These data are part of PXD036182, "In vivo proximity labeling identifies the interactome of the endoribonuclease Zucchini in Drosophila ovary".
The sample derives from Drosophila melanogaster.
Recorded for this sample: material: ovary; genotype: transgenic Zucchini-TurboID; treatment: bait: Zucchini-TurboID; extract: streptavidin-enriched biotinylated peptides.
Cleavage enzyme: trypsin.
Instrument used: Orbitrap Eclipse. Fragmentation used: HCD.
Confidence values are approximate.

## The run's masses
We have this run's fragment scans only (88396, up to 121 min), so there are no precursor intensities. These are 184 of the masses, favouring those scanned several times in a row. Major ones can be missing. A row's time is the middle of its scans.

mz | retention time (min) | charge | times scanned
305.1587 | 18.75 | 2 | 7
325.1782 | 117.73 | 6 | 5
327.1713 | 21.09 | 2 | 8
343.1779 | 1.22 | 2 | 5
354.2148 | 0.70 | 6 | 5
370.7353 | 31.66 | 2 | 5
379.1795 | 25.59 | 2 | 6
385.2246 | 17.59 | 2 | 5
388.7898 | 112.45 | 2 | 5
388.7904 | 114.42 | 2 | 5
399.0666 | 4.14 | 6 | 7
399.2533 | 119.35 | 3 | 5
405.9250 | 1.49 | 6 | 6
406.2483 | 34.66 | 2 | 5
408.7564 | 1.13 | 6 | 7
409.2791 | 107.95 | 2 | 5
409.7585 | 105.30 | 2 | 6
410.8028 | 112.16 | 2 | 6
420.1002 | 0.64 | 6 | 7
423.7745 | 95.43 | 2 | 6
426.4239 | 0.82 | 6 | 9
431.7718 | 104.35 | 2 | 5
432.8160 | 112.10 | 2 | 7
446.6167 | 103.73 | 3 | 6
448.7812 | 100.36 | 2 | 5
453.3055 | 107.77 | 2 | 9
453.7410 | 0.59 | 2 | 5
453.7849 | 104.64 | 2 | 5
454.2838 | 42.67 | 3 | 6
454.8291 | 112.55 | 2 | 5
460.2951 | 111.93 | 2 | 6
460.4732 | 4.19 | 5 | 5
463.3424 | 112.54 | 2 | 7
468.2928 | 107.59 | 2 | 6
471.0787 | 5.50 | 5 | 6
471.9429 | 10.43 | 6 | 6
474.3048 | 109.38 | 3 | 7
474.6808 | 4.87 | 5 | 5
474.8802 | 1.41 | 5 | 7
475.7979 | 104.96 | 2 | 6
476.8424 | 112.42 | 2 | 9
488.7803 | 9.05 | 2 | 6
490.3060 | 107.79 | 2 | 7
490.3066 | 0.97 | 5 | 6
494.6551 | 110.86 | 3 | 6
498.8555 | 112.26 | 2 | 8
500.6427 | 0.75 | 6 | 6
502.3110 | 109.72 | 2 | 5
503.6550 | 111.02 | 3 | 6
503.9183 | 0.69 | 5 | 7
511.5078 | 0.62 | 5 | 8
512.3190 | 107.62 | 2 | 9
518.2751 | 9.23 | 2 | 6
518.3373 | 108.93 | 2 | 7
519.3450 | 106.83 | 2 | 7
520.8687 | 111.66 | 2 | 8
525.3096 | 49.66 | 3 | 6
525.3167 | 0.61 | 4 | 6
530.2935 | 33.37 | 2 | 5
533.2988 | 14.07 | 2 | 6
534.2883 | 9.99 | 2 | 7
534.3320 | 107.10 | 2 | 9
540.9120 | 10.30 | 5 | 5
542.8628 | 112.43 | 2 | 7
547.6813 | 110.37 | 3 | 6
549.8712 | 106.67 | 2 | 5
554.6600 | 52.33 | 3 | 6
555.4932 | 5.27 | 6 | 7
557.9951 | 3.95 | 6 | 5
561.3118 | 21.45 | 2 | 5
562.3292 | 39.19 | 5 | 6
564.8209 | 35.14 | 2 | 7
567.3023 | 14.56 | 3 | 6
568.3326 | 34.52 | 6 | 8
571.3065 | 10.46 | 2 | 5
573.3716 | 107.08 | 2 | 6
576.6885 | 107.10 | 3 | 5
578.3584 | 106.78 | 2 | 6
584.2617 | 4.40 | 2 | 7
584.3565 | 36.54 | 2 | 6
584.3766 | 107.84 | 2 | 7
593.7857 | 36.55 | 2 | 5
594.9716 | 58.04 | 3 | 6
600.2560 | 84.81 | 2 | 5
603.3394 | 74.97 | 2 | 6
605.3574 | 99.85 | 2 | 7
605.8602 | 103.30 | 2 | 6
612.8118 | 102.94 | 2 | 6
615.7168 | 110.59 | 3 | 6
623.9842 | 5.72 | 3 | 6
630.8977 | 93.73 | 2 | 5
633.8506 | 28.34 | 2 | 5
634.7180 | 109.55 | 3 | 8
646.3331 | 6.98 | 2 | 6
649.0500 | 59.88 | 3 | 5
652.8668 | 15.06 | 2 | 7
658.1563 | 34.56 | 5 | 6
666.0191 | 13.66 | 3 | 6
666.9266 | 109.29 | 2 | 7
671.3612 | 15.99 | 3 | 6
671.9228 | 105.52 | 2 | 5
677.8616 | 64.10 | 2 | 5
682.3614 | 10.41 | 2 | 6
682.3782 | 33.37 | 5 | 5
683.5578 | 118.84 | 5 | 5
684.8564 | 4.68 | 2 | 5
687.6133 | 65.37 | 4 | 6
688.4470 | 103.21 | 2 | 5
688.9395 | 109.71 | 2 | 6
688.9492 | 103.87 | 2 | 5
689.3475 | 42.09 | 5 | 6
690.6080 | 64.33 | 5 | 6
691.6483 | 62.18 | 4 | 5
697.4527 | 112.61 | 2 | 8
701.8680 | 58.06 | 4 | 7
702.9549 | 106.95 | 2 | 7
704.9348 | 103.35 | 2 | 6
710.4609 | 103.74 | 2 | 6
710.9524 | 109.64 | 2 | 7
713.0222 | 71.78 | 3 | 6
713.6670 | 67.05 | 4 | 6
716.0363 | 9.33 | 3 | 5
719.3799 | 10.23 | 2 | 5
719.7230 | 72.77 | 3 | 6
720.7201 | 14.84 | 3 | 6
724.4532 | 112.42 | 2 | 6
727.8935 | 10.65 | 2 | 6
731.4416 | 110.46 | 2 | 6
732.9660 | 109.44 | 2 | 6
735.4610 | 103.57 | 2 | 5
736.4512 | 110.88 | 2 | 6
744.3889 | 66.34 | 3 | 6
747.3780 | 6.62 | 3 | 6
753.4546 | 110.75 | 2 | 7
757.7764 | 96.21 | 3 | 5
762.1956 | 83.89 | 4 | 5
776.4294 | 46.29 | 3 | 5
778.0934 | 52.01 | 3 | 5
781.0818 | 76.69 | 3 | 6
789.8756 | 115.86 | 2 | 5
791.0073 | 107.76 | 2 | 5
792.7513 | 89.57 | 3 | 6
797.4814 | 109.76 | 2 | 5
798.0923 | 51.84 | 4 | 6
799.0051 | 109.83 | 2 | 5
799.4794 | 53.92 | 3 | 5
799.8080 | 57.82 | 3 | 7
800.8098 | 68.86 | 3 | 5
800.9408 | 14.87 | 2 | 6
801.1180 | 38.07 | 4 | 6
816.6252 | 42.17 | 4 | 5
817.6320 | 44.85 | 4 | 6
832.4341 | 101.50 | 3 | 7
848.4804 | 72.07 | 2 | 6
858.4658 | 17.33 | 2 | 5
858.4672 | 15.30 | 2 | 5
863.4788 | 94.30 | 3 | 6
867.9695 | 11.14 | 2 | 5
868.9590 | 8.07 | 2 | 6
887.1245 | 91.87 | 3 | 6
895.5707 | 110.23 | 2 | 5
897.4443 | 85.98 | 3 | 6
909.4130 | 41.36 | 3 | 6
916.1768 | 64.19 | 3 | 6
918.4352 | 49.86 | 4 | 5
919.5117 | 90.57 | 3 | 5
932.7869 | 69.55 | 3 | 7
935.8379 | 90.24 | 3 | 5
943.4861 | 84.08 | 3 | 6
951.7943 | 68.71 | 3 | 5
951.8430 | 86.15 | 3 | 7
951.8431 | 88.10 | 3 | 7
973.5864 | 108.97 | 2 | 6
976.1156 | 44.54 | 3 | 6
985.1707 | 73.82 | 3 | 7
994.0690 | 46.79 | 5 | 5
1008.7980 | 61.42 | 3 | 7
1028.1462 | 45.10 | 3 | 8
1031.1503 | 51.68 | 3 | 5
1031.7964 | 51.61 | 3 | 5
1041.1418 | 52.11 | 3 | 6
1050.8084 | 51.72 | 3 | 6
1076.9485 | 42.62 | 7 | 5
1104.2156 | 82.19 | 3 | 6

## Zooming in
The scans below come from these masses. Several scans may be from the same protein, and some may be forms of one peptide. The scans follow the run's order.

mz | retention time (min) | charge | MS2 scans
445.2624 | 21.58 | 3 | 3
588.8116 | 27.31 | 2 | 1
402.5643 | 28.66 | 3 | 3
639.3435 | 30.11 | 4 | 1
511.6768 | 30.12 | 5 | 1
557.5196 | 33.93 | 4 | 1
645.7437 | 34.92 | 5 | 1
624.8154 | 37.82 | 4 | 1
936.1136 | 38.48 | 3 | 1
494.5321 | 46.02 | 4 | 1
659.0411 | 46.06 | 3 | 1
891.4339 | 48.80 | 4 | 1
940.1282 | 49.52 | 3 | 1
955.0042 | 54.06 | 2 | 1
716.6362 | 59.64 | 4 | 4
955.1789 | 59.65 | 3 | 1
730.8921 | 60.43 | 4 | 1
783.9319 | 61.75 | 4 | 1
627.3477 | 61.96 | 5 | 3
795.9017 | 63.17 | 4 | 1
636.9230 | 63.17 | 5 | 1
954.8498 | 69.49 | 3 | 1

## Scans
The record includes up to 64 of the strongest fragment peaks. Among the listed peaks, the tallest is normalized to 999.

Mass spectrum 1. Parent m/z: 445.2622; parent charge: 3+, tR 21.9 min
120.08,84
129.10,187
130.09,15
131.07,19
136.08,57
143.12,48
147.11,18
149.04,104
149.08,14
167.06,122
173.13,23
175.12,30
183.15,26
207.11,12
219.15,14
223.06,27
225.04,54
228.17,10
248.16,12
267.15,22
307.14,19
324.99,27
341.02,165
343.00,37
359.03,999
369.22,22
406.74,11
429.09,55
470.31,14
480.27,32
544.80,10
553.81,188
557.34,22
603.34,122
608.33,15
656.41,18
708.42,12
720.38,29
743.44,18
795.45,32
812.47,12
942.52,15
Fragment matches:
ion	m/z
y(1)	175.12
y(3)	369.22
y(7)	812.47
y(7)++	406.74
y(8)++	480.27
y(9)++	553.81
y(10)++	603.34
b(2)	228.17
y(6)-NH3	708.42
y(7)-NH3	795.45
y(8)-NH3	942.52
y(9)-H2O++	544.80
imm F	120.08
Putative peptide: KVFFSSIRPPR [99%]
Source protein: Staphylococcal nuclease domain-containing protein 1 (Tudor-SN, Q9W0S7)
Likely also present: FSVSPVVR, charge 2, m/z 445.76; its peaks: y(4) 470.31, y(5) 557.34, y(6) 656.41, y(7) 743.44

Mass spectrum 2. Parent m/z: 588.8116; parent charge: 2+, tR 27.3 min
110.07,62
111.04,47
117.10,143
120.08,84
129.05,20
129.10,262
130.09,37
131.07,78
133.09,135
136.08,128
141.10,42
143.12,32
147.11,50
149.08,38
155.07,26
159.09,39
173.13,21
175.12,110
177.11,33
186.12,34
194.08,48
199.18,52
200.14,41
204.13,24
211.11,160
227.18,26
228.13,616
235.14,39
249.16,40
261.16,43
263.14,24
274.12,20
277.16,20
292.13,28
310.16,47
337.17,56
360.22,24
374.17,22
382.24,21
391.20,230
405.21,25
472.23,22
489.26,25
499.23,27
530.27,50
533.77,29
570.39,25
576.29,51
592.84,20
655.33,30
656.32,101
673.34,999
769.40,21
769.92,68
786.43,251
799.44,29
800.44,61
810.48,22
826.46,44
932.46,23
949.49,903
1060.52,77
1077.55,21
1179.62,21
Fragment matches:
ion	m/z
y(1)	175.12
y(3)	489.26
y(4)	576.29
y(5)	673.34
y(5)++	337.17
y(6)	786.43
y(7)	949.49
y(8)	1077.55
b(2)	228.13
b(3)	391.20
y(3)-NH3	472.23
y(5)-H2O	655.33
y(5)-NH3	656.32
y(6)-NH3	769.40
y(7)-NH3	932.46
y(8)-NH3	1060.52
y(8)-H2O++	530.27
b(2)-NH3	211.11
b(3)-NH3	374.17
a(2)	200.14
internal YL-CO	249.16
internal SW	274.12
internal YL	277.16
internal QY	292.13
internal QYL	405.21
internal PSWQ	499.23
imm Y	136.08
imm W	159.09
Putative peptide: VQYLPSWQR [99%]
Source protein: Staphylococcal nuclease domain-containing protein 1 (Tudor-SN, Q9W0S7)

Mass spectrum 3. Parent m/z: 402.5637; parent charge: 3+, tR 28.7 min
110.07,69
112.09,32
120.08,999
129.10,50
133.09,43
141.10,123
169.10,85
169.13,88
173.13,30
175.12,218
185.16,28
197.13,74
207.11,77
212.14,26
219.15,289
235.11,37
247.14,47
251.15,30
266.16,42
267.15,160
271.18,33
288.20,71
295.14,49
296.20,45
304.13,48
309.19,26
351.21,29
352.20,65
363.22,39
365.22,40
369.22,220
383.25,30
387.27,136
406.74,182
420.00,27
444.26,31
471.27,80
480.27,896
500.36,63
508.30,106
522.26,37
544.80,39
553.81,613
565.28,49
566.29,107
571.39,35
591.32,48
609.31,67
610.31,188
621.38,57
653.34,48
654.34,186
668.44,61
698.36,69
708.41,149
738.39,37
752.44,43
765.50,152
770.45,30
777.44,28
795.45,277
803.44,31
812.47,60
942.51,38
Compared with scan 1, this peptide measures about 128.10 Da lighter. The peaks in common include scan 1's y(1), y(3), y(7), y(7)++, y(8)++ and y(9)++.
Fragment matches:
ion	m/z
y(1)	175.12
y(3)	369.22
y(6)++	363.22
y(7)	812.47
y(7)++	406.74
y(8)++	480.27
y(9)++	553.81
b(2)	247.14
y(3)-H2O	351.21
y(3)-NH3	352.20
y(4)-NH3	508.30
y(5)-NH3	621.38
y(6)-NH3	708.41
y(7)-NH3	795.45
y(8)-NH3	942.51
y(8)-H2O++	471.27
y(9)-H2O++	544.80
a(2)	219.15
internal FS-CO	207.11
internal FS	235.11
internal FF-CO	267.15
internal FF	295.14
internal SSIR	444.26
imm R-NH3	112.09
imm F	120.08
Putative peptide: VFFSSIRPPR [99%]
Source protein: Staphylococcal nuclease domain-containing protein 1 (Tudor-SN, Q9W0S7)

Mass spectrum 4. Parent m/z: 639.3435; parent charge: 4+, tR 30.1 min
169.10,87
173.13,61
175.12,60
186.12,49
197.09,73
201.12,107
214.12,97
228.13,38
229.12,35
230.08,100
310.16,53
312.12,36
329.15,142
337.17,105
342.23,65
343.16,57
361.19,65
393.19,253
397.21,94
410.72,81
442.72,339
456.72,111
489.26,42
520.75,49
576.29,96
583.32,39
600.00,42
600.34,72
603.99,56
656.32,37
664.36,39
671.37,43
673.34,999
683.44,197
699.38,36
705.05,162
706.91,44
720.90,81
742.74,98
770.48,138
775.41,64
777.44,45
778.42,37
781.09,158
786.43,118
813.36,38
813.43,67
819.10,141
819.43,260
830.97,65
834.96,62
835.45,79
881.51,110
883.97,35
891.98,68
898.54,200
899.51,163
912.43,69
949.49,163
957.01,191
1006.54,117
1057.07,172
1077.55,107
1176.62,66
Relative to scan 2, the neutral mass is about 1377.74 Da heavier. The peaks in common include that scan's y(1), y(3), y(4), y(5), y(5)++, y(6), y(7) and y(8).
Fragment matches:
ion	m/z
y(1)	175.12
y(3)	489.26
y(4)	576.29
y(5)	673.34
y(5)++	337.17
y(6)	786.43
y(7)	949.49
y(8)	1077.55
y(9)	1176.62
y(13)++	830.97
y(14)+++	600.00
y(15)++	957.01
y(16)++	1006.54
y(16)+++	671.37
y(17)++	1057.07
y(17)+++	705.05
y(18)+++	742.74
y(19)+++	781.09
y(20)+++	819.10
b(2)	214.12
b(3)	329.15
y(5)-NH3	656.32
b(2)-NH3	197.09
b(3)-NH3	312.12
a(2)	186.12
internal TV-CO	173.13
internal TV	201.12
internal VQ	228.13
internal DL	229.12
internal ND	230.08
internal NDL	343.16
y(14)+++ 13C	600.34
y(20)+++ 13C	819.43
Putative peptide: VNDLTVDHSRIKVQYLPSWQR [99%]
Source protein: Staphylococcal nuclease domain-containing protein 1 (Tudor-SN, Q9W0S7)

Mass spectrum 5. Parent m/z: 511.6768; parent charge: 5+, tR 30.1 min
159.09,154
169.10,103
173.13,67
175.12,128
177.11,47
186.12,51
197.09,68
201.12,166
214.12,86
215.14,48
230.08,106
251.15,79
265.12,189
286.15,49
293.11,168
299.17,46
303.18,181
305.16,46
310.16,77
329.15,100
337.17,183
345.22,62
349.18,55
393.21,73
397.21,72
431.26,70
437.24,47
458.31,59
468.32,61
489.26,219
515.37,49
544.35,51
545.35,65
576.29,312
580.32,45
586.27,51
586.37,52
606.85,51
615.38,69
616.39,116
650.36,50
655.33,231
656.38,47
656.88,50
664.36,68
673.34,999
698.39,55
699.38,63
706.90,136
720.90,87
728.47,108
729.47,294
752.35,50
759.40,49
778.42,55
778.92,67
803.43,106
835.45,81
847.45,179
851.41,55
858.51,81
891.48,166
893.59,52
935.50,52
The same neutral mass as scan 4, at another charge and at about the same time. Shared peaks include that scan's b(2), b(3), y(1), y(3), y(4), y(5) and y(5)++.
Fragment matches:
ion	m/z
y(1)	175.12
y(2)	303.18
y(3)	489.26
y(4)	576.29
y(5)	673.34
y(5)++	337.17
b(2)	214.12
b(3)	329.15
y(2)-NH3	286.15
y(5)-H2O	655.33
b(2)-NH3	197.09
a(2)	186.12
internal TV-CO	173.13
internal TV	201.12
internal LT	215.14
internal ND	230.08
imm W	159.09
Putative peptide: VNDLTVDHSRIKVQYLPSWQR [90%]
Source protein: Staphylococcal nuclease domain-containing protein 1 (Tudor-SN, Q9W0S7)

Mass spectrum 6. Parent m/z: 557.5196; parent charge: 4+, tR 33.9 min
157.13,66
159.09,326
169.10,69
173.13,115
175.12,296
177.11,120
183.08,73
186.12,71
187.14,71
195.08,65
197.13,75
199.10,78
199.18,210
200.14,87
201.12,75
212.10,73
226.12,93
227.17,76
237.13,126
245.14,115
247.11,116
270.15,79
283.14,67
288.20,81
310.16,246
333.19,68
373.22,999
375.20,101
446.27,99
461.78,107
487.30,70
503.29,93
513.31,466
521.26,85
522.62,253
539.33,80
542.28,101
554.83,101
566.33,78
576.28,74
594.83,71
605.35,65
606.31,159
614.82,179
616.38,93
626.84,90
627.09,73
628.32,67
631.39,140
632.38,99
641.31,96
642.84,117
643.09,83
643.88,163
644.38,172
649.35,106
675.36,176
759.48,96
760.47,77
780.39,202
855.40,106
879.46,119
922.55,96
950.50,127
Fragment matches:
ion	m/z
y(5)	521.26
y(6)	649.35
y(7)	780.39
y(8)	879.46
y(9)	950.50
b(6)-H2O	641.31
b(8)-H2O	855.40
imm W	159.09
Putative peptide: EGLAKC[+57.0215]VDWSMAVMKTGTDK [90%]
Source protein: Staphylococcal nuclease domain-containing protein 1 (Tudor-SN, Q9W0S7)

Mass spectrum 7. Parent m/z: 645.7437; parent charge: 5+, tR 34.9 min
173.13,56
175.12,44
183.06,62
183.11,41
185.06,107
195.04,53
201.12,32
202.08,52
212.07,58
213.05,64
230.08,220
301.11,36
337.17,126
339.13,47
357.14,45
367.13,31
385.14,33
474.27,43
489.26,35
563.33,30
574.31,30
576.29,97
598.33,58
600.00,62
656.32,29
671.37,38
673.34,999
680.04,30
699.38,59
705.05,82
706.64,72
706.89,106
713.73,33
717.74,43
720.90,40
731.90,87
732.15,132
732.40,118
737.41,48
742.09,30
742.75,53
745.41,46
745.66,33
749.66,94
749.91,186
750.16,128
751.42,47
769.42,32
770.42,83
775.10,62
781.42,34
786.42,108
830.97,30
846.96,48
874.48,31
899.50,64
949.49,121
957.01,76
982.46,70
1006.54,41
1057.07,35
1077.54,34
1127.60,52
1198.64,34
Compared with scan 5, this peptide measures about 670.33 Da heavier. The peaks in common include scan 5's y(1), y(3), y(4), y(5) and y(5)++.
Fragment matches:
ion	m/z
y(1)	175.12
y(3)	489.26
y(4)	576.29
y(5)	673.34
y(5)++	337.17
y(6)	786.42
y(7)	949.49
y(8)	1077.54
y(13)++	830.97
y(14)++	899.50
y(14)+++	600.00
y(15)++	957.01
y(16)++	1006.54
y(16)+++	671.37
y(17)++	1057.07
y(17)+++	705.05
y(18)+++	742.75
b(2)	230.08
b(3)	301.11
b(7)	770.42
y(5)-NH3	656.32
b(2)-H2O	212.07
b(2)-NH3	213.05
b(4)-NH3	385.14
b(9)-NH3	982.46
a(2)	202.08
internal TV-CO	173.13
internal TV-H2O	183.11
internal TV	201.12
Putative peptide: DNATLRVNDLTVDHSRIKVQYLPSWQR [99%]
Source protein: Staphylococcal nuclease domain-containing protein 1 (Tudor-SN, Q9W0S7)

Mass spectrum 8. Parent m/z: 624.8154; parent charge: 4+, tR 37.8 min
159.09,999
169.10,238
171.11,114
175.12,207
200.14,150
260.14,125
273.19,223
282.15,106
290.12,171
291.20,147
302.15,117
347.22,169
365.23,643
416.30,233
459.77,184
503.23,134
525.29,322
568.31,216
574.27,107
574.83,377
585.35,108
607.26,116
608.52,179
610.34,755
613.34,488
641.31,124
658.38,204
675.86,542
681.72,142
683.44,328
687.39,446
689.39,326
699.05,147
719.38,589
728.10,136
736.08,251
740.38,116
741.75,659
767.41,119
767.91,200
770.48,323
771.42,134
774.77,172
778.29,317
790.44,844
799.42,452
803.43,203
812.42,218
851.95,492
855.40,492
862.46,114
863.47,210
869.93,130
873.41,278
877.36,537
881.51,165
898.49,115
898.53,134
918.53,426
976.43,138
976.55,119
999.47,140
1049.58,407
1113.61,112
Compared with scan 6, this peptide measures about 269.18 Da heavier. Shifted by that mass: that scan's y(5) to 790.44 (y(7) here), y(6) to 918.53 (y(8) here), y(7) to 1049.58 (y(9) here).
Fragment matches:
ion	m/z
y(1)	175.12
y(3)	416.30
y(6)	689.39
y(7)	790.44
y(8)	918.53
y(8)++	459.77
y(9)	1049.58
y(9)++	525.29
y(10)++	574.83
y(11)++	610.34
y(12)++	675.86
y(13)++	719.38
y(14)++	812.42
y(15)++	869.93
b(8)	873.41
y(3)-NH3++	200.14
b(3)-H2O	282.15
b(6)-H2O	641.31
b(7)-H2O	740.38
b(8)-H2O	855.40
internal GL	171.11
internal MK	260.14
internal SMA	290.12
internal MAV	302.15
internal KC[+57.0215]VD	503.23
imm W	159.09
Putative peptide: EGLAKC[+57.0215]VDWSMAVMKTGTDKLR [99%]
Source protein: Staphylococcal nuclease domain-containing protein 1 (Tudor-SN, Q9W0S7)

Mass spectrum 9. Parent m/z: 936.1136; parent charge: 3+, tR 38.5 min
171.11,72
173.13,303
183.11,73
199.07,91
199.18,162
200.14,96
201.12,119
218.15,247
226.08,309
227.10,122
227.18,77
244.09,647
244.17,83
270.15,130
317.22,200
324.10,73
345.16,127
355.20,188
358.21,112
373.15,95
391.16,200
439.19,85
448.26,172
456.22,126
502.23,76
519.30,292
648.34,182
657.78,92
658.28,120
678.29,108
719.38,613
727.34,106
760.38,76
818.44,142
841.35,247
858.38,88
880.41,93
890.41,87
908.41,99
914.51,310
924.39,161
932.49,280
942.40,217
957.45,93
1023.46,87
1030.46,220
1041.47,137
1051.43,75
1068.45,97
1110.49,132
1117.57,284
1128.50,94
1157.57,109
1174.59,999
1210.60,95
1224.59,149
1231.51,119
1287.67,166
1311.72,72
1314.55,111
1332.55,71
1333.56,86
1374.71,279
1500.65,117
Fragment matches:
ion	m/z
y(2)	218.15
y(3)	317.22
y(4)	448.26
y(5)	519.30
y(6)	648.34
y(7)	719.38
y(8)	818.44
y(9)	932.49
y(11)	1117.57
y(12)	1174.59
y(13)	1287.67
y(14)	1374.71
b(2)	244.09
b(3)	391.16
b(7)	908.41
b(8)	1068.45
b(9)	1231.51
b(10)	1332.55
y(2)-H2O	200.14
y(2)-NH3	201.12
y(12)-NH3	1157.57
b(2)-H2O	226.08
b(3)-H2O	373.15
b(6)-H2O	727.34
b(7)-H2O	890.41
b(10)-H2O	1314.55
b(10)-H2O++	657.78
b(12)-H2O	1500.65
internal IG	171.11
internal PE	227.10
internal YC[+57.0215]	324.10
internal PEK	355.20
internal PEKYC[+57.0215]	678.29
internal PEKYC[+57.0215]Y	841.35
b(10)-H2O++ 13C	658.28
b(10) 13C	1333.56
Putative peptide: ENFPEKYC[+57.0215]YTVSIGGQNVAEAMVAK selected as M+1 [99%]
Source protein: Staphylococcal nuclease domain-containing protein 1 (Tudor-SN, Q9W0S7)

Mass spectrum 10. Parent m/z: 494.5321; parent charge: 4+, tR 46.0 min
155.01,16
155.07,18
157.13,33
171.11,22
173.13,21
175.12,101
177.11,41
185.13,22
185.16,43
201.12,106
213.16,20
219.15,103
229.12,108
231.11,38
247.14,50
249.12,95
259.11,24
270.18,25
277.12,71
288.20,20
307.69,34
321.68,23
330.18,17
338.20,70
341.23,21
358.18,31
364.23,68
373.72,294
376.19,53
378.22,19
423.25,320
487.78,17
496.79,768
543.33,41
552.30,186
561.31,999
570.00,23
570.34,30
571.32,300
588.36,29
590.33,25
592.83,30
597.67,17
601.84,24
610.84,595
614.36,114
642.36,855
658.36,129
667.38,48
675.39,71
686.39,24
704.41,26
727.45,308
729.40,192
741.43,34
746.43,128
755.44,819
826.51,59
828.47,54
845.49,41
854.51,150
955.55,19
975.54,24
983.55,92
Fragment matches:
ion	m/z
y(1)	175.12
y(2)	288.20
y(5)	588.36
y(6)	675.39
y(6)++	338.20
y(7)	746.43
y(7)++	373.72
y(8)	845.49
y(8)++	423.25
y(9)++	496.79
y(10)++	561.31
y(11)++	610.84
y(12)++	667.38
y(16)+++	597.67
b(2)	185.13
b(3)	341.23
b(5)	571.32
b(6)	642.36
b(6)++	321.68
b(7)	755.44
b(7)++	378.22
b(8)	854.51
b(9)	983.55
y(6)-NH3	658.36
y(7)-NH3	729.40
y(8)-NH3	828.47
y(9)-NH3	975.54
y(9)-H2O++	487.78
y(10)-H2O++	552.30
y(11)-H2O++	601.84
a(2)	157.13
a(5)	543.33
a(6)	614.36
a(7)	727.45
a(8)	826.51
a(9)	955.55
internal VA	171.11
internal IV-CO	185.16
internal VE-CO	201.12
internal IV	213.16
internal FV-CO	219.15
internal VE	229.12
internal FV	247.14
internal EF-CO	249.12
internal EF-H2O	259.11
internal EF	277.12
internal VEF-H2O	358.18
internal VEF	376.19
Putative peptide: ALRTEAIVEFVASGSRLR [99%]
Source protein: Staphylococcal nuclease domain-containing protein 1 (Tudor-SN, Q9W0S7)

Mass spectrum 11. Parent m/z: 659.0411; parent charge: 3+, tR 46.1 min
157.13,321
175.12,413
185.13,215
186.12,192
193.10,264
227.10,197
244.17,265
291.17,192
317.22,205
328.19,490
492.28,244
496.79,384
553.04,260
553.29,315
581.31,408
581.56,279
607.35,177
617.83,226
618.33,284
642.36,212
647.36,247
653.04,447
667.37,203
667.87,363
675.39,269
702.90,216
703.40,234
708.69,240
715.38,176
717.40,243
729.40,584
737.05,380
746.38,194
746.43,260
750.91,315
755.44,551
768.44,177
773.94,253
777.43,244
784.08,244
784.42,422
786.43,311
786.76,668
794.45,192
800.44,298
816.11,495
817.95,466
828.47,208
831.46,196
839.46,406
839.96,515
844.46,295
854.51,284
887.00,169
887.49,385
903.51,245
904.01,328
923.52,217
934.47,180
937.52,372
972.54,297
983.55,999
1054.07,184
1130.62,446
The same neutral mass as scan 10, in a different charge state and at about the same time. Shared peaks include that scan's b(6), b(7), b(8), b(9), y(1), y(6), y(7) and y(9)++.
Fragment matches:
ion	m/z
y(1)	175.12
y(6)	675.39
y(7)	746.43
y(9)++	496.79
y(13)++	702.90
y(15)++	817.95
b(2)	185.13
b(6)	642.36
b(7)	755.44
b(8)	854.51
b(9)	983.55
b(9)++	492.28
b(10)	1130.62
b(16)++	844.46
y(7)-NH3	729.40
y(8)-NH3	828.47
y(16)-NH3++	887.49
a(2)	157.13
p-H2O+++	653.04
y(13)++ 13C	703.40
Putative peptide: ALRTEAIVEFVASGSRLR [99%]
Source protein: Staphylococcal nuclease domain-containing protein 1 (Tudor-SN, Q9W0S7)

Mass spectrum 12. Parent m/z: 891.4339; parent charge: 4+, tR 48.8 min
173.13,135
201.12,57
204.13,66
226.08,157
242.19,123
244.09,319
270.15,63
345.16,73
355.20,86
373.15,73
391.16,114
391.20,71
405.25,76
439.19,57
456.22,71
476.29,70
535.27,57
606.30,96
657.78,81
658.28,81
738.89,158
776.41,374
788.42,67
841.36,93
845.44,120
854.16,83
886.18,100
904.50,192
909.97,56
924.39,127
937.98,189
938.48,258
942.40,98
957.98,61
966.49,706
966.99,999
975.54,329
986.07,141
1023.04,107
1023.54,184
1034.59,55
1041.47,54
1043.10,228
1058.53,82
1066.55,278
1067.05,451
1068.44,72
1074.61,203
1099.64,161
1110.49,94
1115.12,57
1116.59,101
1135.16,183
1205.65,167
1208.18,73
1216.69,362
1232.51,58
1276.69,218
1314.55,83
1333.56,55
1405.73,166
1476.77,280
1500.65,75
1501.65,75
Fragment matches:
ion	m/z
y(4)	535.27
y(5)	606.30
y(7)	776.41
y(8)	904.50
y(9)	975.54
y(10)	1074.61
y(11)	1205.65
y(12)	1276.69
y(13)	1405.73
y(14)	1476.77
y(14)++	738.89
y(15)++	788.42
y(16)++	845.44
y(18)++	937.98
y(19)++	966.49
y(20)++	1023.04
y(21)++	1066.55
b(2)	244.09
b(3)	391.16
b(8)	1068.44
y(19)-NH3++	957.98
b(2)-H2O	226.08
b(3)-H2O	373.15
b(10)-H2O	1314.55
b(10)-H2O++	657.78
b(12)-H2O	1500.65
internal TV-CO	173.13
internal TV	201.12
internal PEK	355.20
internal PEKYC[+57.0215]Y	841.36
b(10)-H2O++ 13C	658.28
y(18)++ 13C	938.48
y(19)++ 13C	966.99
y(20)++ 13C	1023.54
y(21)++ 13C	1067.05
b(12)-H2O 13C	1501.65
Putative peptide: ENFPEKYC[+57.0215]YTVSIGGQNVAEAMVAKGLATC[+57.0215]VR [99%]
Source protein: Staphylococcal nuclease domain-containing protein 1 (Tudor-SN, Q9W0S7)

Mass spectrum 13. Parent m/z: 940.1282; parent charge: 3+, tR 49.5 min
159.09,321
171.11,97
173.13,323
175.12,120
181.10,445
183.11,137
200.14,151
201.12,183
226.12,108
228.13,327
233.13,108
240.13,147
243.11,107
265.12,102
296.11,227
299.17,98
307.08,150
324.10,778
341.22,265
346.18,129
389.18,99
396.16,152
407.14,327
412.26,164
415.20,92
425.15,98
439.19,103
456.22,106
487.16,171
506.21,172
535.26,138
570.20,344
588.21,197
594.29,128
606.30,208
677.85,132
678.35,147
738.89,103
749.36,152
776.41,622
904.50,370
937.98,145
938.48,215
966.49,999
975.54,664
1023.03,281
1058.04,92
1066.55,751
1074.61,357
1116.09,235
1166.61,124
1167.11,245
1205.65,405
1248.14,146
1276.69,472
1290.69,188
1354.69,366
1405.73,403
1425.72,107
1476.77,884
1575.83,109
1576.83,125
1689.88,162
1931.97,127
Relative to scan 12, this peptide measures about 744.34 Da lighter. The peaks in common include scan 12's y(12), y(13), y(14), y(14)++, y(18)++, y(19)++, y(20)++ and y(21)++. Moved by the same mass: that scan's b(8) to 324.10 (b(2) here).
Fragment matches:
ion	m/z
y(1)	175.12
y(4)	535.26
y(5)	606.30
y(7)	776.41
y(8)	904.50
y(9)	975.54
y(10)	1074.61
y(11)	1205.65
y(12)	1276.69
y(13)	1405.73
y(14)	1476.77
y(14)++	738.89
y(15)	1575.83
y(16)	1689.88
y(18)++	937.98
y(19)	1931.97
y(19)++	966.49
y(20)++	1023.03
y(21)++	1066.55
y(22)++	1116.09
y(23)++	1166.61
y(24)++	1248.14
b(2)	324.10
b(3)	487.16
b(4)	588.21
y(21)-NH3++	1058.04
b(4)-H2O	570.20
a(2)	296.11
internal IG	171.11
internal TV-CO	173.13
internal TV-H2O	183.11
internal AK	200.14
internal TV	201.12
internal IGG	228.13
internal QN	243.11
internal YT	265.12
internal C[+57.0215]YT-H2O	407.14
internal C[+57.0215]YT	425.15
y(18)++ 13C	938.48
y(23)++ 13C	1167.11
y(15) 13C	1576.83
Putative peptide: YC[+57.0215]YTVSIGGQNVAEAMVAKGLATC[+57.0215]VR [99%]
Source protein: Staphylococcal nuclease domain-containing protein 1 (Tudor-SN, Q9W0S7)

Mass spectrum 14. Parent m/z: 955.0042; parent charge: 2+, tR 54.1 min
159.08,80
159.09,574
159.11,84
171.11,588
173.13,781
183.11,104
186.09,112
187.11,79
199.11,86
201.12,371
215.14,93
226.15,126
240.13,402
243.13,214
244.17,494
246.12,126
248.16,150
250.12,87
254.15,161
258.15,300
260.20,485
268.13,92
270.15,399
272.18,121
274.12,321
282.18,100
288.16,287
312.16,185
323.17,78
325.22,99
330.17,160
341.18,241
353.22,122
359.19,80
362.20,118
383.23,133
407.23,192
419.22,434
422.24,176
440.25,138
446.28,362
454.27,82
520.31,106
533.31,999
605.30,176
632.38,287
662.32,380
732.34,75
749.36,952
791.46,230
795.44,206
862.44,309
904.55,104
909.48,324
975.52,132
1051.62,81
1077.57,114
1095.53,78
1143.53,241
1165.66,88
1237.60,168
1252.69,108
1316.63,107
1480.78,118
Fragment matches:
ion	m/z
y(2)	244.17
y(3)	407.23
y(4)	520.31
y(7)	791.46
y(8)	904.55
y(9)	1051.62
y(10)	1165.66
y(11)	1252.69
y(13)	1480.78
b(2)	243.13
b(3)	330.17
y(2)-H2O	226.15
b(3)-H2O	312.16
a(2)	215.14
Putative peptide: LESVNNSNFIGTILYPK [90%]
Source protein: Staphylococcal nuclease domain-containing protein 1 (Tudor-SN, Q9W0S7)

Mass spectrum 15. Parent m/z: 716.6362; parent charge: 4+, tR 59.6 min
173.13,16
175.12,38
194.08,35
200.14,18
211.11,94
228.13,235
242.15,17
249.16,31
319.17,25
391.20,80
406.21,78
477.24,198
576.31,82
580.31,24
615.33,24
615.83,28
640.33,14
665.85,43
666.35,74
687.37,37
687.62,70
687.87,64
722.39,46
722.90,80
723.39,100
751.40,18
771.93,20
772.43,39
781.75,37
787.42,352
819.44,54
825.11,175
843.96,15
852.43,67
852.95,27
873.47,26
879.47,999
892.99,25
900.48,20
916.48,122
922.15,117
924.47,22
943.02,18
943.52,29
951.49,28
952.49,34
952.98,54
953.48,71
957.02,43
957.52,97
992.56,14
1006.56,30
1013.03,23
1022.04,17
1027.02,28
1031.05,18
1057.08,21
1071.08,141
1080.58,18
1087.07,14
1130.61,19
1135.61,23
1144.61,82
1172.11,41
Relative to scan 2, the neutral mass is about 1686.91 Da heavier. The peaks in common include that scan's b(2), b(3) and y(1).
Fragment matches:
ion	m/z
y(1)	175.12
y(3)	319.17
y(4)	406.21
y(5)	477.24
y(6)	576.31
y(8)	852.43
y(9)	951.49
y(11)	1135.61
y(21)+++	787.42
y(22)+++	825.11
y(23)+++	879.47
y(24)+++	922.15
b(2)	228.13
b(3)	391.20
b(10)++	615.33
b(15)++	900.48
b(16)++	957.02
b(17)++	1006.56
b(18)++	1071.08
b(19)++	1144.61
y(21)-NH3++	1172.11
b(2)-NH3	211.11
a(2)	200.14
b(10)++ 13C	615.83
y(9) 13C	952.49
Putative peptide: VQYLPSWQRALRTEAIVEFVASGSR [99%]
Source protein: Staphylococcal nuclease domain-containing protein 1 (Tudor-SN, Q9W0S7)

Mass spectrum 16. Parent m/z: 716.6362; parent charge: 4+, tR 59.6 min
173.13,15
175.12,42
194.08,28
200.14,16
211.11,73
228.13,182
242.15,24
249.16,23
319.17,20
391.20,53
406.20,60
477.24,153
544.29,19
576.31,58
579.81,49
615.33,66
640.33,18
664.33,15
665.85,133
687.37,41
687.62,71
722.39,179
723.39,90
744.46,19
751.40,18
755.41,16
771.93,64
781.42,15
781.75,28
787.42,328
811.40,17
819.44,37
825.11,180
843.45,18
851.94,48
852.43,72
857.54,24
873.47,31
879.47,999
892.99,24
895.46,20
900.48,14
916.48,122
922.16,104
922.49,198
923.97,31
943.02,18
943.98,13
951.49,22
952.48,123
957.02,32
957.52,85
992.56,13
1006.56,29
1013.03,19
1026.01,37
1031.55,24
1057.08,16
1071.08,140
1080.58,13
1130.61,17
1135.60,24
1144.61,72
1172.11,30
The same precursor as scan 15 and at about the same time. Recurring here: scan 15's y(5), y(6), y(9), y(11), y(21)+++, y(22)+++, y(23)+++ and y(24)+++.
Fragment matches:
ion	m/z
y(1)	175.12
y(3)	319.17
y(4)	406.20
y(5)	477.24
y(6)	576.31
y(9)	951.49
y(11)	1135.60
y(21)+++	787.42
y(22)+++	825.11
y(23)+++	879.47
y(24)+++	922.16
b(2)	228.13
b(3)	391.20
b(9)++	579.81
b(10)++	615.33
b(15)++	900.48
b(16)++	957.02
b(17)++	1006.56
b(18)++	1071.08
b(19)++	1144.61
y(21)-NH3++	1172.11
b(2)-NH3	211.11
a(2)	200.14
y(24)+++ 13C	922.49
Putative peptide: VQYLPSWQRALRTEAIVEFVASGSR [99%]
Source protein: Staphylococcal nuclease domain-containing protein 1 (Tudor-SN, Q9W0S7)

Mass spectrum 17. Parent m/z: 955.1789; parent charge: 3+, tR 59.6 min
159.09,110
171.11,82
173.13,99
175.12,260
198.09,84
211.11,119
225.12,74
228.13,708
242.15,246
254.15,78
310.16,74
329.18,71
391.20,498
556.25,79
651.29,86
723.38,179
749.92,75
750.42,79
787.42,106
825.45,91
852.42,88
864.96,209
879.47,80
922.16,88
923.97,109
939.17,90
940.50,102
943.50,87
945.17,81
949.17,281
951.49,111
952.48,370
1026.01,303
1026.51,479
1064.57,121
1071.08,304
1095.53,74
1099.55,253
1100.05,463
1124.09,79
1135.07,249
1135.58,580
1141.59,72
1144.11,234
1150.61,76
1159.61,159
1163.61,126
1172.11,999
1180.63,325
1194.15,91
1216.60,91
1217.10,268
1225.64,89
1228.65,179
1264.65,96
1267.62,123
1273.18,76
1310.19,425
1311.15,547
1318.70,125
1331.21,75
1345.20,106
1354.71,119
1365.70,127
The same neutral mass as scan 15, in a different charge state and at about the same time. The peaks in common include that scan's b(2), b(3), b(18)++, y(1), y(8), y(9), y(23)+++ and y(24)+++.
Fragment matches:
ion	m/z
y(1)	175.12
y(7)	723.38
y(8)	852.42
y(9)	951.49
y(10)	1064.57
y(12)	1264.65
y(13)	1365.70
y(21)++	1180.63
y(23)++	1318.70
y(23)+++	879.47
y(24)+++	922.16
b(2)	228.13
b(3)	391.20
b(12)++	749.92
b(14)++	864.96
b(18)++	1071.08
b(20)++	1194.15
b(22)++	1273.18
b(24)++	1345.20
y(21)-NH3++	1172.11
y(22)-NH3++	1228.65
y(23)-NH3++	1310.19
b(2)-NH3	211.11
p-H2O+++	949.17
internal VA	171.11
imm W	159.09
b(12)++ 13C	750.42
Putative peptide: VQYLPSWQRALRTEAIVEFVASGSR [99%]
Source protein: Staphylococcal nuclease domain-containing protein 1 (Tudor-SN, Q9W0S7)

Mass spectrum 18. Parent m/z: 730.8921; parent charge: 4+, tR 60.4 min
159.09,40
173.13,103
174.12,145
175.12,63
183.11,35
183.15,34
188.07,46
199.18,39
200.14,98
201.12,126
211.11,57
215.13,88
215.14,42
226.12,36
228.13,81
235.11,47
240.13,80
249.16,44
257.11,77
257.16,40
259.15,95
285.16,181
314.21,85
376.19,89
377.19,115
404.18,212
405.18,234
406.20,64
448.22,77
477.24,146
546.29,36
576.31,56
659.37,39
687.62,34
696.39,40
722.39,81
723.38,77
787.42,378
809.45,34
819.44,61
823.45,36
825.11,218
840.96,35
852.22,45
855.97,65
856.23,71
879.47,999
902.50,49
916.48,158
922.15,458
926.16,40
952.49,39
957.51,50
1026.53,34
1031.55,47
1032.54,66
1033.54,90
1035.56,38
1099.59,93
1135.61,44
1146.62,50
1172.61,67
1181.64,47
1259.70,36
Fragment matches:
ion	m/z
y(1)	175.12
y(4)	406.20
y(5)	477.24
y(6)	576.31
y(7)	723.38
y(11)	1135.61
y(21)+++	787.42
y(22)+++	825.11
y(23)+++	879.47
y(24)+++	922.15
b(2)	285.16
b(3)	448.22
b(18)++	1099.59
a(2)	257.16
internal VEF	376.19
imm W	159.09
Putative peptide: [+57.0215]-VQYLPSWQRALRTEAIVEFVASGSR [35%]
Source protein: Staphylococcal nuclease domain-containing protein 1 (Tudor-SN, Q9W0S7), if the peptide is right

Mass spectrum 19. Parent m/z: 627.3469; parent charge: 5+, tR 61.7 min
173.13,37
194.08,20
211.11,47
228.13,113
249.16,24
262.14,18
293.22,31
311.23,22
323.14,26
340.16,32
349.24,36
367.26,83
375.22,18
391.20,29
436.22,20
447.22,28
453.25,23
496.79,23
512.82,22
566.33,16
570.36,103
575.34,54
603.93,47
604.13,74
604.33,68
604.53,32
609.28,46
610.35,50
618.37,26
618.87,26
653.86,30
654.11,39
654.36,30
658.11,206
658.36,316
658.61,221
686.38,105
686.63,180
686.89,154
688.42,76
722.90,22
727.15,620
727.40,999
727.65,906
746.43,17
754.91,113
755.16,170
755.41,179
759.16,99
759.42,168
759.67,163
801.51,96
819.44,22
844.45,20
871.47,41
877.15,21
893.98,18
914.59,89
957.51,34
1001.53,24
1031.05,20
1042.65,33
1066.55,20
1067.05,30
Relative to scan 15, the neutral mass is about 269.18 Da heavier. Recurring here: scan 15's b(2) and b(3). Moved by the same mass, divided by the ion's charge: scan 15's y(5) to 746.43 (y(7) here), y(21)+++ to 877.15 (y(23)+++ here).
Fragment matches:
ion	m/z
y(7)	746.43
y(9)++	496.79
y(23)+++	877.15
b(2)	228.13
b(3)	391.20
y(6)-NH3	658.36
b(2)-NH3	211.11
Putative peptide: VQYLPSWQRALRTEAIVEFVASGSRLR [60%]
Source protein: Staphylococcal nuclease domain-containing protein 1 (Tudor-SN, Q9W0S7), if the peptide is right

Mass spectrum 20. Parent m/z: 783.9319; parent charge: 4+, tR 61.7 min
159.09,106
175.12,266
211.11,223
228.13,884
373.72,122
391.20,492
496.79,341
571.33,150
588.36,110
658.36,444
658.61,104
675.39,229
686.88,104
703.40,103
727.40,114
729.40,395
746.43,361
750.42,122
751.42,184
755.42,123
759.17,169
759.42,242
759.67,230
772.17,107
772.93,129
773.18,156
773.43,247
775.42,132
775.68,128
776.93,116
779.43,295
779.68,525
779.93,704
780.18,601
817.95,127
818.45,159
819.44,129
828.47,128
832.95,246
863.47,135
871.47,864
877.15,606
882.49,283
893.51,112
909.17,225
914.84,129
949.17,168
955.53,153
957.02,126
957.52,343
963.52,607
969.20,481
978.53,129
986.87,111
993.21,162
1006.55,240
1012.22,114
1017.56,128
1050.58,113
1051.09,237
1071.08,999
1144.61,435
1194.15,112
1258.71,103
Against scan 15, this peptide measures about 269.18 Da heavier. Shared peaks include that scan's b(2), b(3), b(16)++, b(17)++, b(18)++, b(19)++ and y(1). Shifted by that mass, divided by the ion's charge: that scan's y(3) to 588.36 (y(5) here), y(4) to 675.39 (y(6) here), y(5) to 746.43 (y(7) here), y(21)+++ to 877.15 (y(23)+++ here), y(22)+++ to 914.84 (y(24)+++ here).
Fragment matches:
ion	m/z
y(1)	175.12
y(5)	588.36
y(6)	675.39
y(7)	746.43
y(7)++	373.72
y(9)++	496.79
y(15)++	817.95
y(23)+++	877.15
y(24)+++	914.84
y(25)+++	969.20
y(26)++++	759.17
b(2)	228.13
b(3)	391.20
b(16)++	957.02
b(17)++	1006.55
b(18)++	1071.08
b(19)++	1144.61
b(20)++	1194.15
b(25)+++	949.17
b(26)+++	986.87
y(5)-NH3	571.33
y(6)-NH3	658.36
y(7)-NH3	729.40
y(8)-NH3	828.47
b(2)-NH3	211.11
p-H2O++++	779.43
p-NH3++++	779.68
imm W	159.09
y(26)++++ 13C	759.42
y(26)++++ 13C2	759.67
p-NH3++++ 13C	779.93
p-NH3++++ 13C2	780.18
y(15)++ 13C	818.45
Putative peptide: VQYLPSWQRALRTEAIVEFVASGSRLR [99%]
Source protein: Staphylococcal nuclease domain-containing protein 1 (Tudor-SN, Q9W0S7)

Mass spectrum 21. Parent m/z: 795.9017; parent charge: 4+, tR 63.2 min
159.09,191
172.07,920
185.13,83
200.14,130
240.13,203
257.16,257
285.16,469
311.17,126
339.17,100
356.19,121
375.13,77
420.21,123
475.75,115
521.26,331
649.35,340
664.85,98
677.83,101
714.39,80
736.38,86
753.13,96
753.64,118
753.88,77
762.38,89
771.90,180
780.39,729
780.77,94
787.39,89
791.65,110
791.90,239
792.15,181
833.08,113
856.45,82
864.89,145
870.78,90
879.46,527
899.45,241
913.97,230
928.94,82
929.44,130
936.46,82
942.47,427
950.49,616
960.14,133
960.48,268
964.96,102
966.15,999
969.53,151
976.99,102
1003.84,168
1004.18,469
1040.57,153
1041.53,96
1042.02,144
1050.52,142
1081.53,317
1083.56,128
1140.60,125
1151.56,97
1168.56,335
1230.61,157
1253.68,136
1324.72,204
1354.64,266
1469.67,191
Relative to scan 6, the neutral mass is about 953.53 Da heavier. Recurring here: that scan's y(5), y(6), y(7), y(8) and y(9).
Fragment matches:
ion	m/z
y(4)	420.21
y(5)	521.26
y(6)	649.35
y(7)	780.39
y(8)	879.46
y(9)	950.49
y(9)++	475.75
y(10)	1081.53
y(11)	1168.56
y(12)	1354.64
y(12)++	677.83
y(13)	1469.67
y(15)++	864.89
y(16)++	928.94
y(24)+++	899.45
y(25)+++	942.47
y(26)+++	966.15
y(27)+++	1003.84
y(27)++++	753.13
b(2)	172.07
b(3)	285.16
b(4)	356.19
b(11)	1140.60
b(12)	1253.68
b(13)	1324.72
b(16)++	856.45
b(17)++	913.97
b(19)++	1050.52
b(21)++	1151.56
y(7)-H2O	762.38
b(4)-NH3	339.17
b(19)-H2O++	1041.53
b(19)-NH3++	1042.02
a(3)	257.16
p-NH3++++	791.65
internal IA	185.13
internal AK	200.14
internal C[+57.0215]VD	375.13
imm W	159.09
p-NH3++++ 13C	791.90
p-NH3++++ 13C2	792.15
y(16)++ 13C	929.44
y(27)+++ 13C	1004.18
Putative peptide: GNIAESLLREGLAKC[+57.0215]VDWSMAVMKTGTDK [99%]
Source protein: Staphylococcal nuclease domain-containing protein 1 (Tudor-SN, Q9W0S7)

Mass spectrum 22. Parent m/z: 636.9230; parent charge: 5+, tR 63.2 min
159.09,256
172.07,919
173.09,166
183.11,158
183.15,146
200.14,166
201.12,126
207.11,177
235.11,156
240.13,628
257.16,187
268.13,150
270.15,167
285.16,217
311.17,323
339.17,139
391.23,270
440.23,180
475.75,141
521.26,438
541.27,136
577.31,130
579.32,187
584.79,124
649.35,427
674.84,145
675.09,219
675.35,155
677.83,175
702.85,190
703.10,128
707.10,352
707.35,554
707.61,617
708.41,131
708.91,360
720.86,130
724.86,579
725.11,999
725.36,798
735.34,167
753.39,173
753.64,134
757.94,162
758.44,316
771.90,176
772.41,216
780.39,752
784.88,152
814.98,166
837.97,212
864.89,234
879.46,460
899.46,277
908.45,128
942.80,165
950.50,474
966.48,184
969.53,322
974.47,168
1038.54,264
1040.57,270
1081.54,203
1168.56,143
The same neutral mass as scan 21, at another charge and at about the same time. The peaks in common include that scan's y(8), y(9), y(9)++, y(10), y(11), y(12)++, y(15)++ and y(24)+++.
Fragment matches:
ion	m/z
y(5)	521.26
y(6)	649.35
y(7)	780.39
y(8)	879.46
y(8)++	440.23
y(9)	950.50
y(9)++	475.75
y(10)	1081.54
y(10)++	541.27
y(11)	1168.56
y(11)++	584.79
y(12)++	677.83
y(13)++	735.34
y(14)++	784.88
y(15)++	864.89
y(24)+++	899.46
b(2)	172.07
b(3)	285.16
y(3)-H2O++	173.09
b(3)-NH3	268.13
b(4)-NH3	339.17
a(3)	257.16
imm W	159.09
Putative peptide: GNIAESLLREGLAKC[+57.0215]VDWSMAVMKTGTDK [99%]
Source protein: Staphylococcal nuclease domain-containing protein 1 (Tudor-SN, Q9W0S7)

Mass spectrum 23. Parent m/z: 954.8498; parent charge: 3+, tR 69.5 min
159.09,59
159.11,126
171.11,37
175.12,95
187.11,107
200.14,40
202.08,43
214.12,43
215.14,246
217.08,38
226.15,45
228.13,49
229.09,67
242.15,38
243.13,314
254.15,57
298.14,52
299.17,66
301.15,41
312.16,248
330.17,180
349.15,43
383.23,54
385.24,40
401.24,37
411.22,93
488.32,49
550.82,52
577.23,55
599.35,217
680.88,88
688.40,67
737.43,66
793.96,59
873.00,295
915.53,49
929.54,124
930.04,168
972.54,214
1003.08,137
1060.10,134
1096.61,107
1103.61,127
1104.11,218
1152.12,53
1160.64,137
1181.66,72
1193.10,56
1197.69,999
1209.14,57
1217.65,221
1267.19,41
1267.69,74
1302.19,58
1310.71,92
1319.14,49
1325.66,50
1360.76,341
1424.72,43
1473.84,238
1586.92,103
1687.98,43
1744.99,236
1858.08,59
Against scan 14, the neutral mass is about 953.53 Da heavier. Recurring here: that scan's b(2) and b(3). Shifted by that mass: scan 14's y(2) to 1197.69 (y(11) here), y(3) to 1360.76 (y(12) here), y(4) to 1473.84 (y(13) here), y(7) to 1744.99 (y(16) here), y(8) to 1858.08 (y(17) here).
Fragment matches:
ion	m/z
y(1)	175.12
y(4)	488.32
y(6)	688.40
y(7)++	401.24
y(8)	915.53
y(9)	972.54
y(10)++	550.82
y(11)	1197.69
y(11)++	599.35
y(12)	1360.76
y(12)++	680.88
y(13)	1473.84
y(13)++	737.43
y(14)	1586.92
y(14)++	793.96
y(15)	1687.98
y(16)	1744.99
y(16)++	873.00
y(17)	1858.08
y(17)++	929.54
y(18)++	1003.08
y(19)++	1060.10
y(20)++	1103.61
y(21)++	1160.64
y(22)++	1217.65
y(23)++	1267.19
y(24)++	1310.71
b(2)	243.13
b(3)	330.17
y(21)-NH3++	1152.12
y(22)-NH3++	1209.14
y(24)-NH3++	1302.19
b(3)-H2O	312.16
b(4)-H2O	411.22
a(2)	215.14
internal SV-CO	159.11
internal IG	171.11
internal SV	187.11
internal NI-CO	200.14
internal NS	202.08
internal VN	214.12
internal ES	217.08
internal PK	226.15
internal NI	228.13
internal NN	229.09
internal NIA	299.17
internal SVN	301.15
internal SNF	349.15
internal IGTI	385.24
y(17)++ 13C	930.04
y(20)++ 13C	1104.11
y(23)++ 13C	1267.69
Putative peptide: LESVNNSNFIGTILYPKGNIAESLLR [99%]
Source protein: Staphylococcal nuclease domain-containing protein 1 (Tudor-SN, Q9W0S7)

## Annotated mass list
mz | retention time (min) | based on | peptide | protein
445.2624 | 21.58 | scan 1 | KVFFSSIRPPR | Tudor-SN
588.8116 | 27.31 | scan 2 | VQYLPSWQR | Tudor-SN
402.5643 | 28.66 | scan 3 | VFFSSIRPPR | Tudor-SN
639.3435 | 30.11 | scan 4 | VNDLTVDHSRIKVQYLPSWQR | Tudor-SN
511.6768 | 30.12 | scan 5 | VNDLTVDHSRIKVQYLPSWQR | Tudor-SN
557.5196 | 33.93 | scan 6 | EGLAKC[+57.0215]VDWSMAVMKTGTDK | Tudor-SN
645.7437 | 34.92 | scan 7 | DNATLRVNDLTVDHSRIKVQYLPSWQR | Tudor-SN
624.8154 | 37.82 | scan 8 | EGLAKC[+57.0215]VDWSMAVMKTGTDKLR | Tudor-SN
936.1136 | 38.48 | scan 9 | ENFPEKYC[+57.0215]YTVSIGGQNVAEAMVAK selected as M+1 | Tudor-SN
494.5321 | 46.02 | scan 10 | ALRTEAIVEFVASGSRLR | Tudor-SN
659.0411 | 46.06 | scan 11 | ALRTEAIVEFVASGSRLR | Tudor-SN
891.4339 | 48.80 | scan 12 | ENFPEKYC[+57.0215]YTVSIGGQNVAEAMVAKGLATC[+57.0215]VR | Tudor-SN
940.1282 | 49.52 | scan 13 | YC[+57.0215]YTVSIGGQNVAEAMVAKGLATC[+57.0215]VR | Tudor-SN
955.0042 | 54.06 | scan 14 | LESVNNSNFIGTILYPK | Tudor-SN
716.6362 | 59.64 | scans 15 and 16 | VQYLPSWQRALRTEAIVEFVASGSR | Tudor-SN
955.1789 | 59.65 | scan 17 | VQYLPSWQRALRTEAIVEFVASGSR | Tudor-SN
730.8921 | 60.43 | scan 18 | [+57.0215]-VQYLPSWQRALRTEAIVEFVASGSR (only a guess) | Tudor-SN, if the peptide is right
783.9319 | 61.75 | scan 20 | VQYLPSWQRALRTEAIVEFVASGSRLR | Tudor-SN
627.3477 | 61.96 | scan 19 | VQYLPSWQRALRTEAIVEFVASGSRLR (uncertain) | Tudor-SN, if the peptide is right
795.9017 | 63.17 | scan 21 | GNIAESLLREGLAKC[+57.0215]VDWSMAVMKTGTDK | Tudor-SN
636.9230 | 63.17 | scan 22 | GNIAESLLREGLAKC[+57.0215]VDWSMAVMKTGTDK | Tudor-SN
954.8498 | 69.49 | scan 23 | LESVNNSNFIGTILYPKGNIAESLLR | Tudor-SN

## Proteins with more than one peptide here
- Scans 1, 2, 3, 4, 5, 6, 7, 8, 9, 10, 11, 12, 13, 14, 15, 16, 17, 20, 21, 22 and 23: 16 peptides of Staphylococcal nuclease domain-containing protein 1 (Tudor-SN, Q9W0S7). These scans cover residues 270-317, 372-382, 442-473 and 507-551 of its 926 residues. Scans 18 and 19 may belong here too.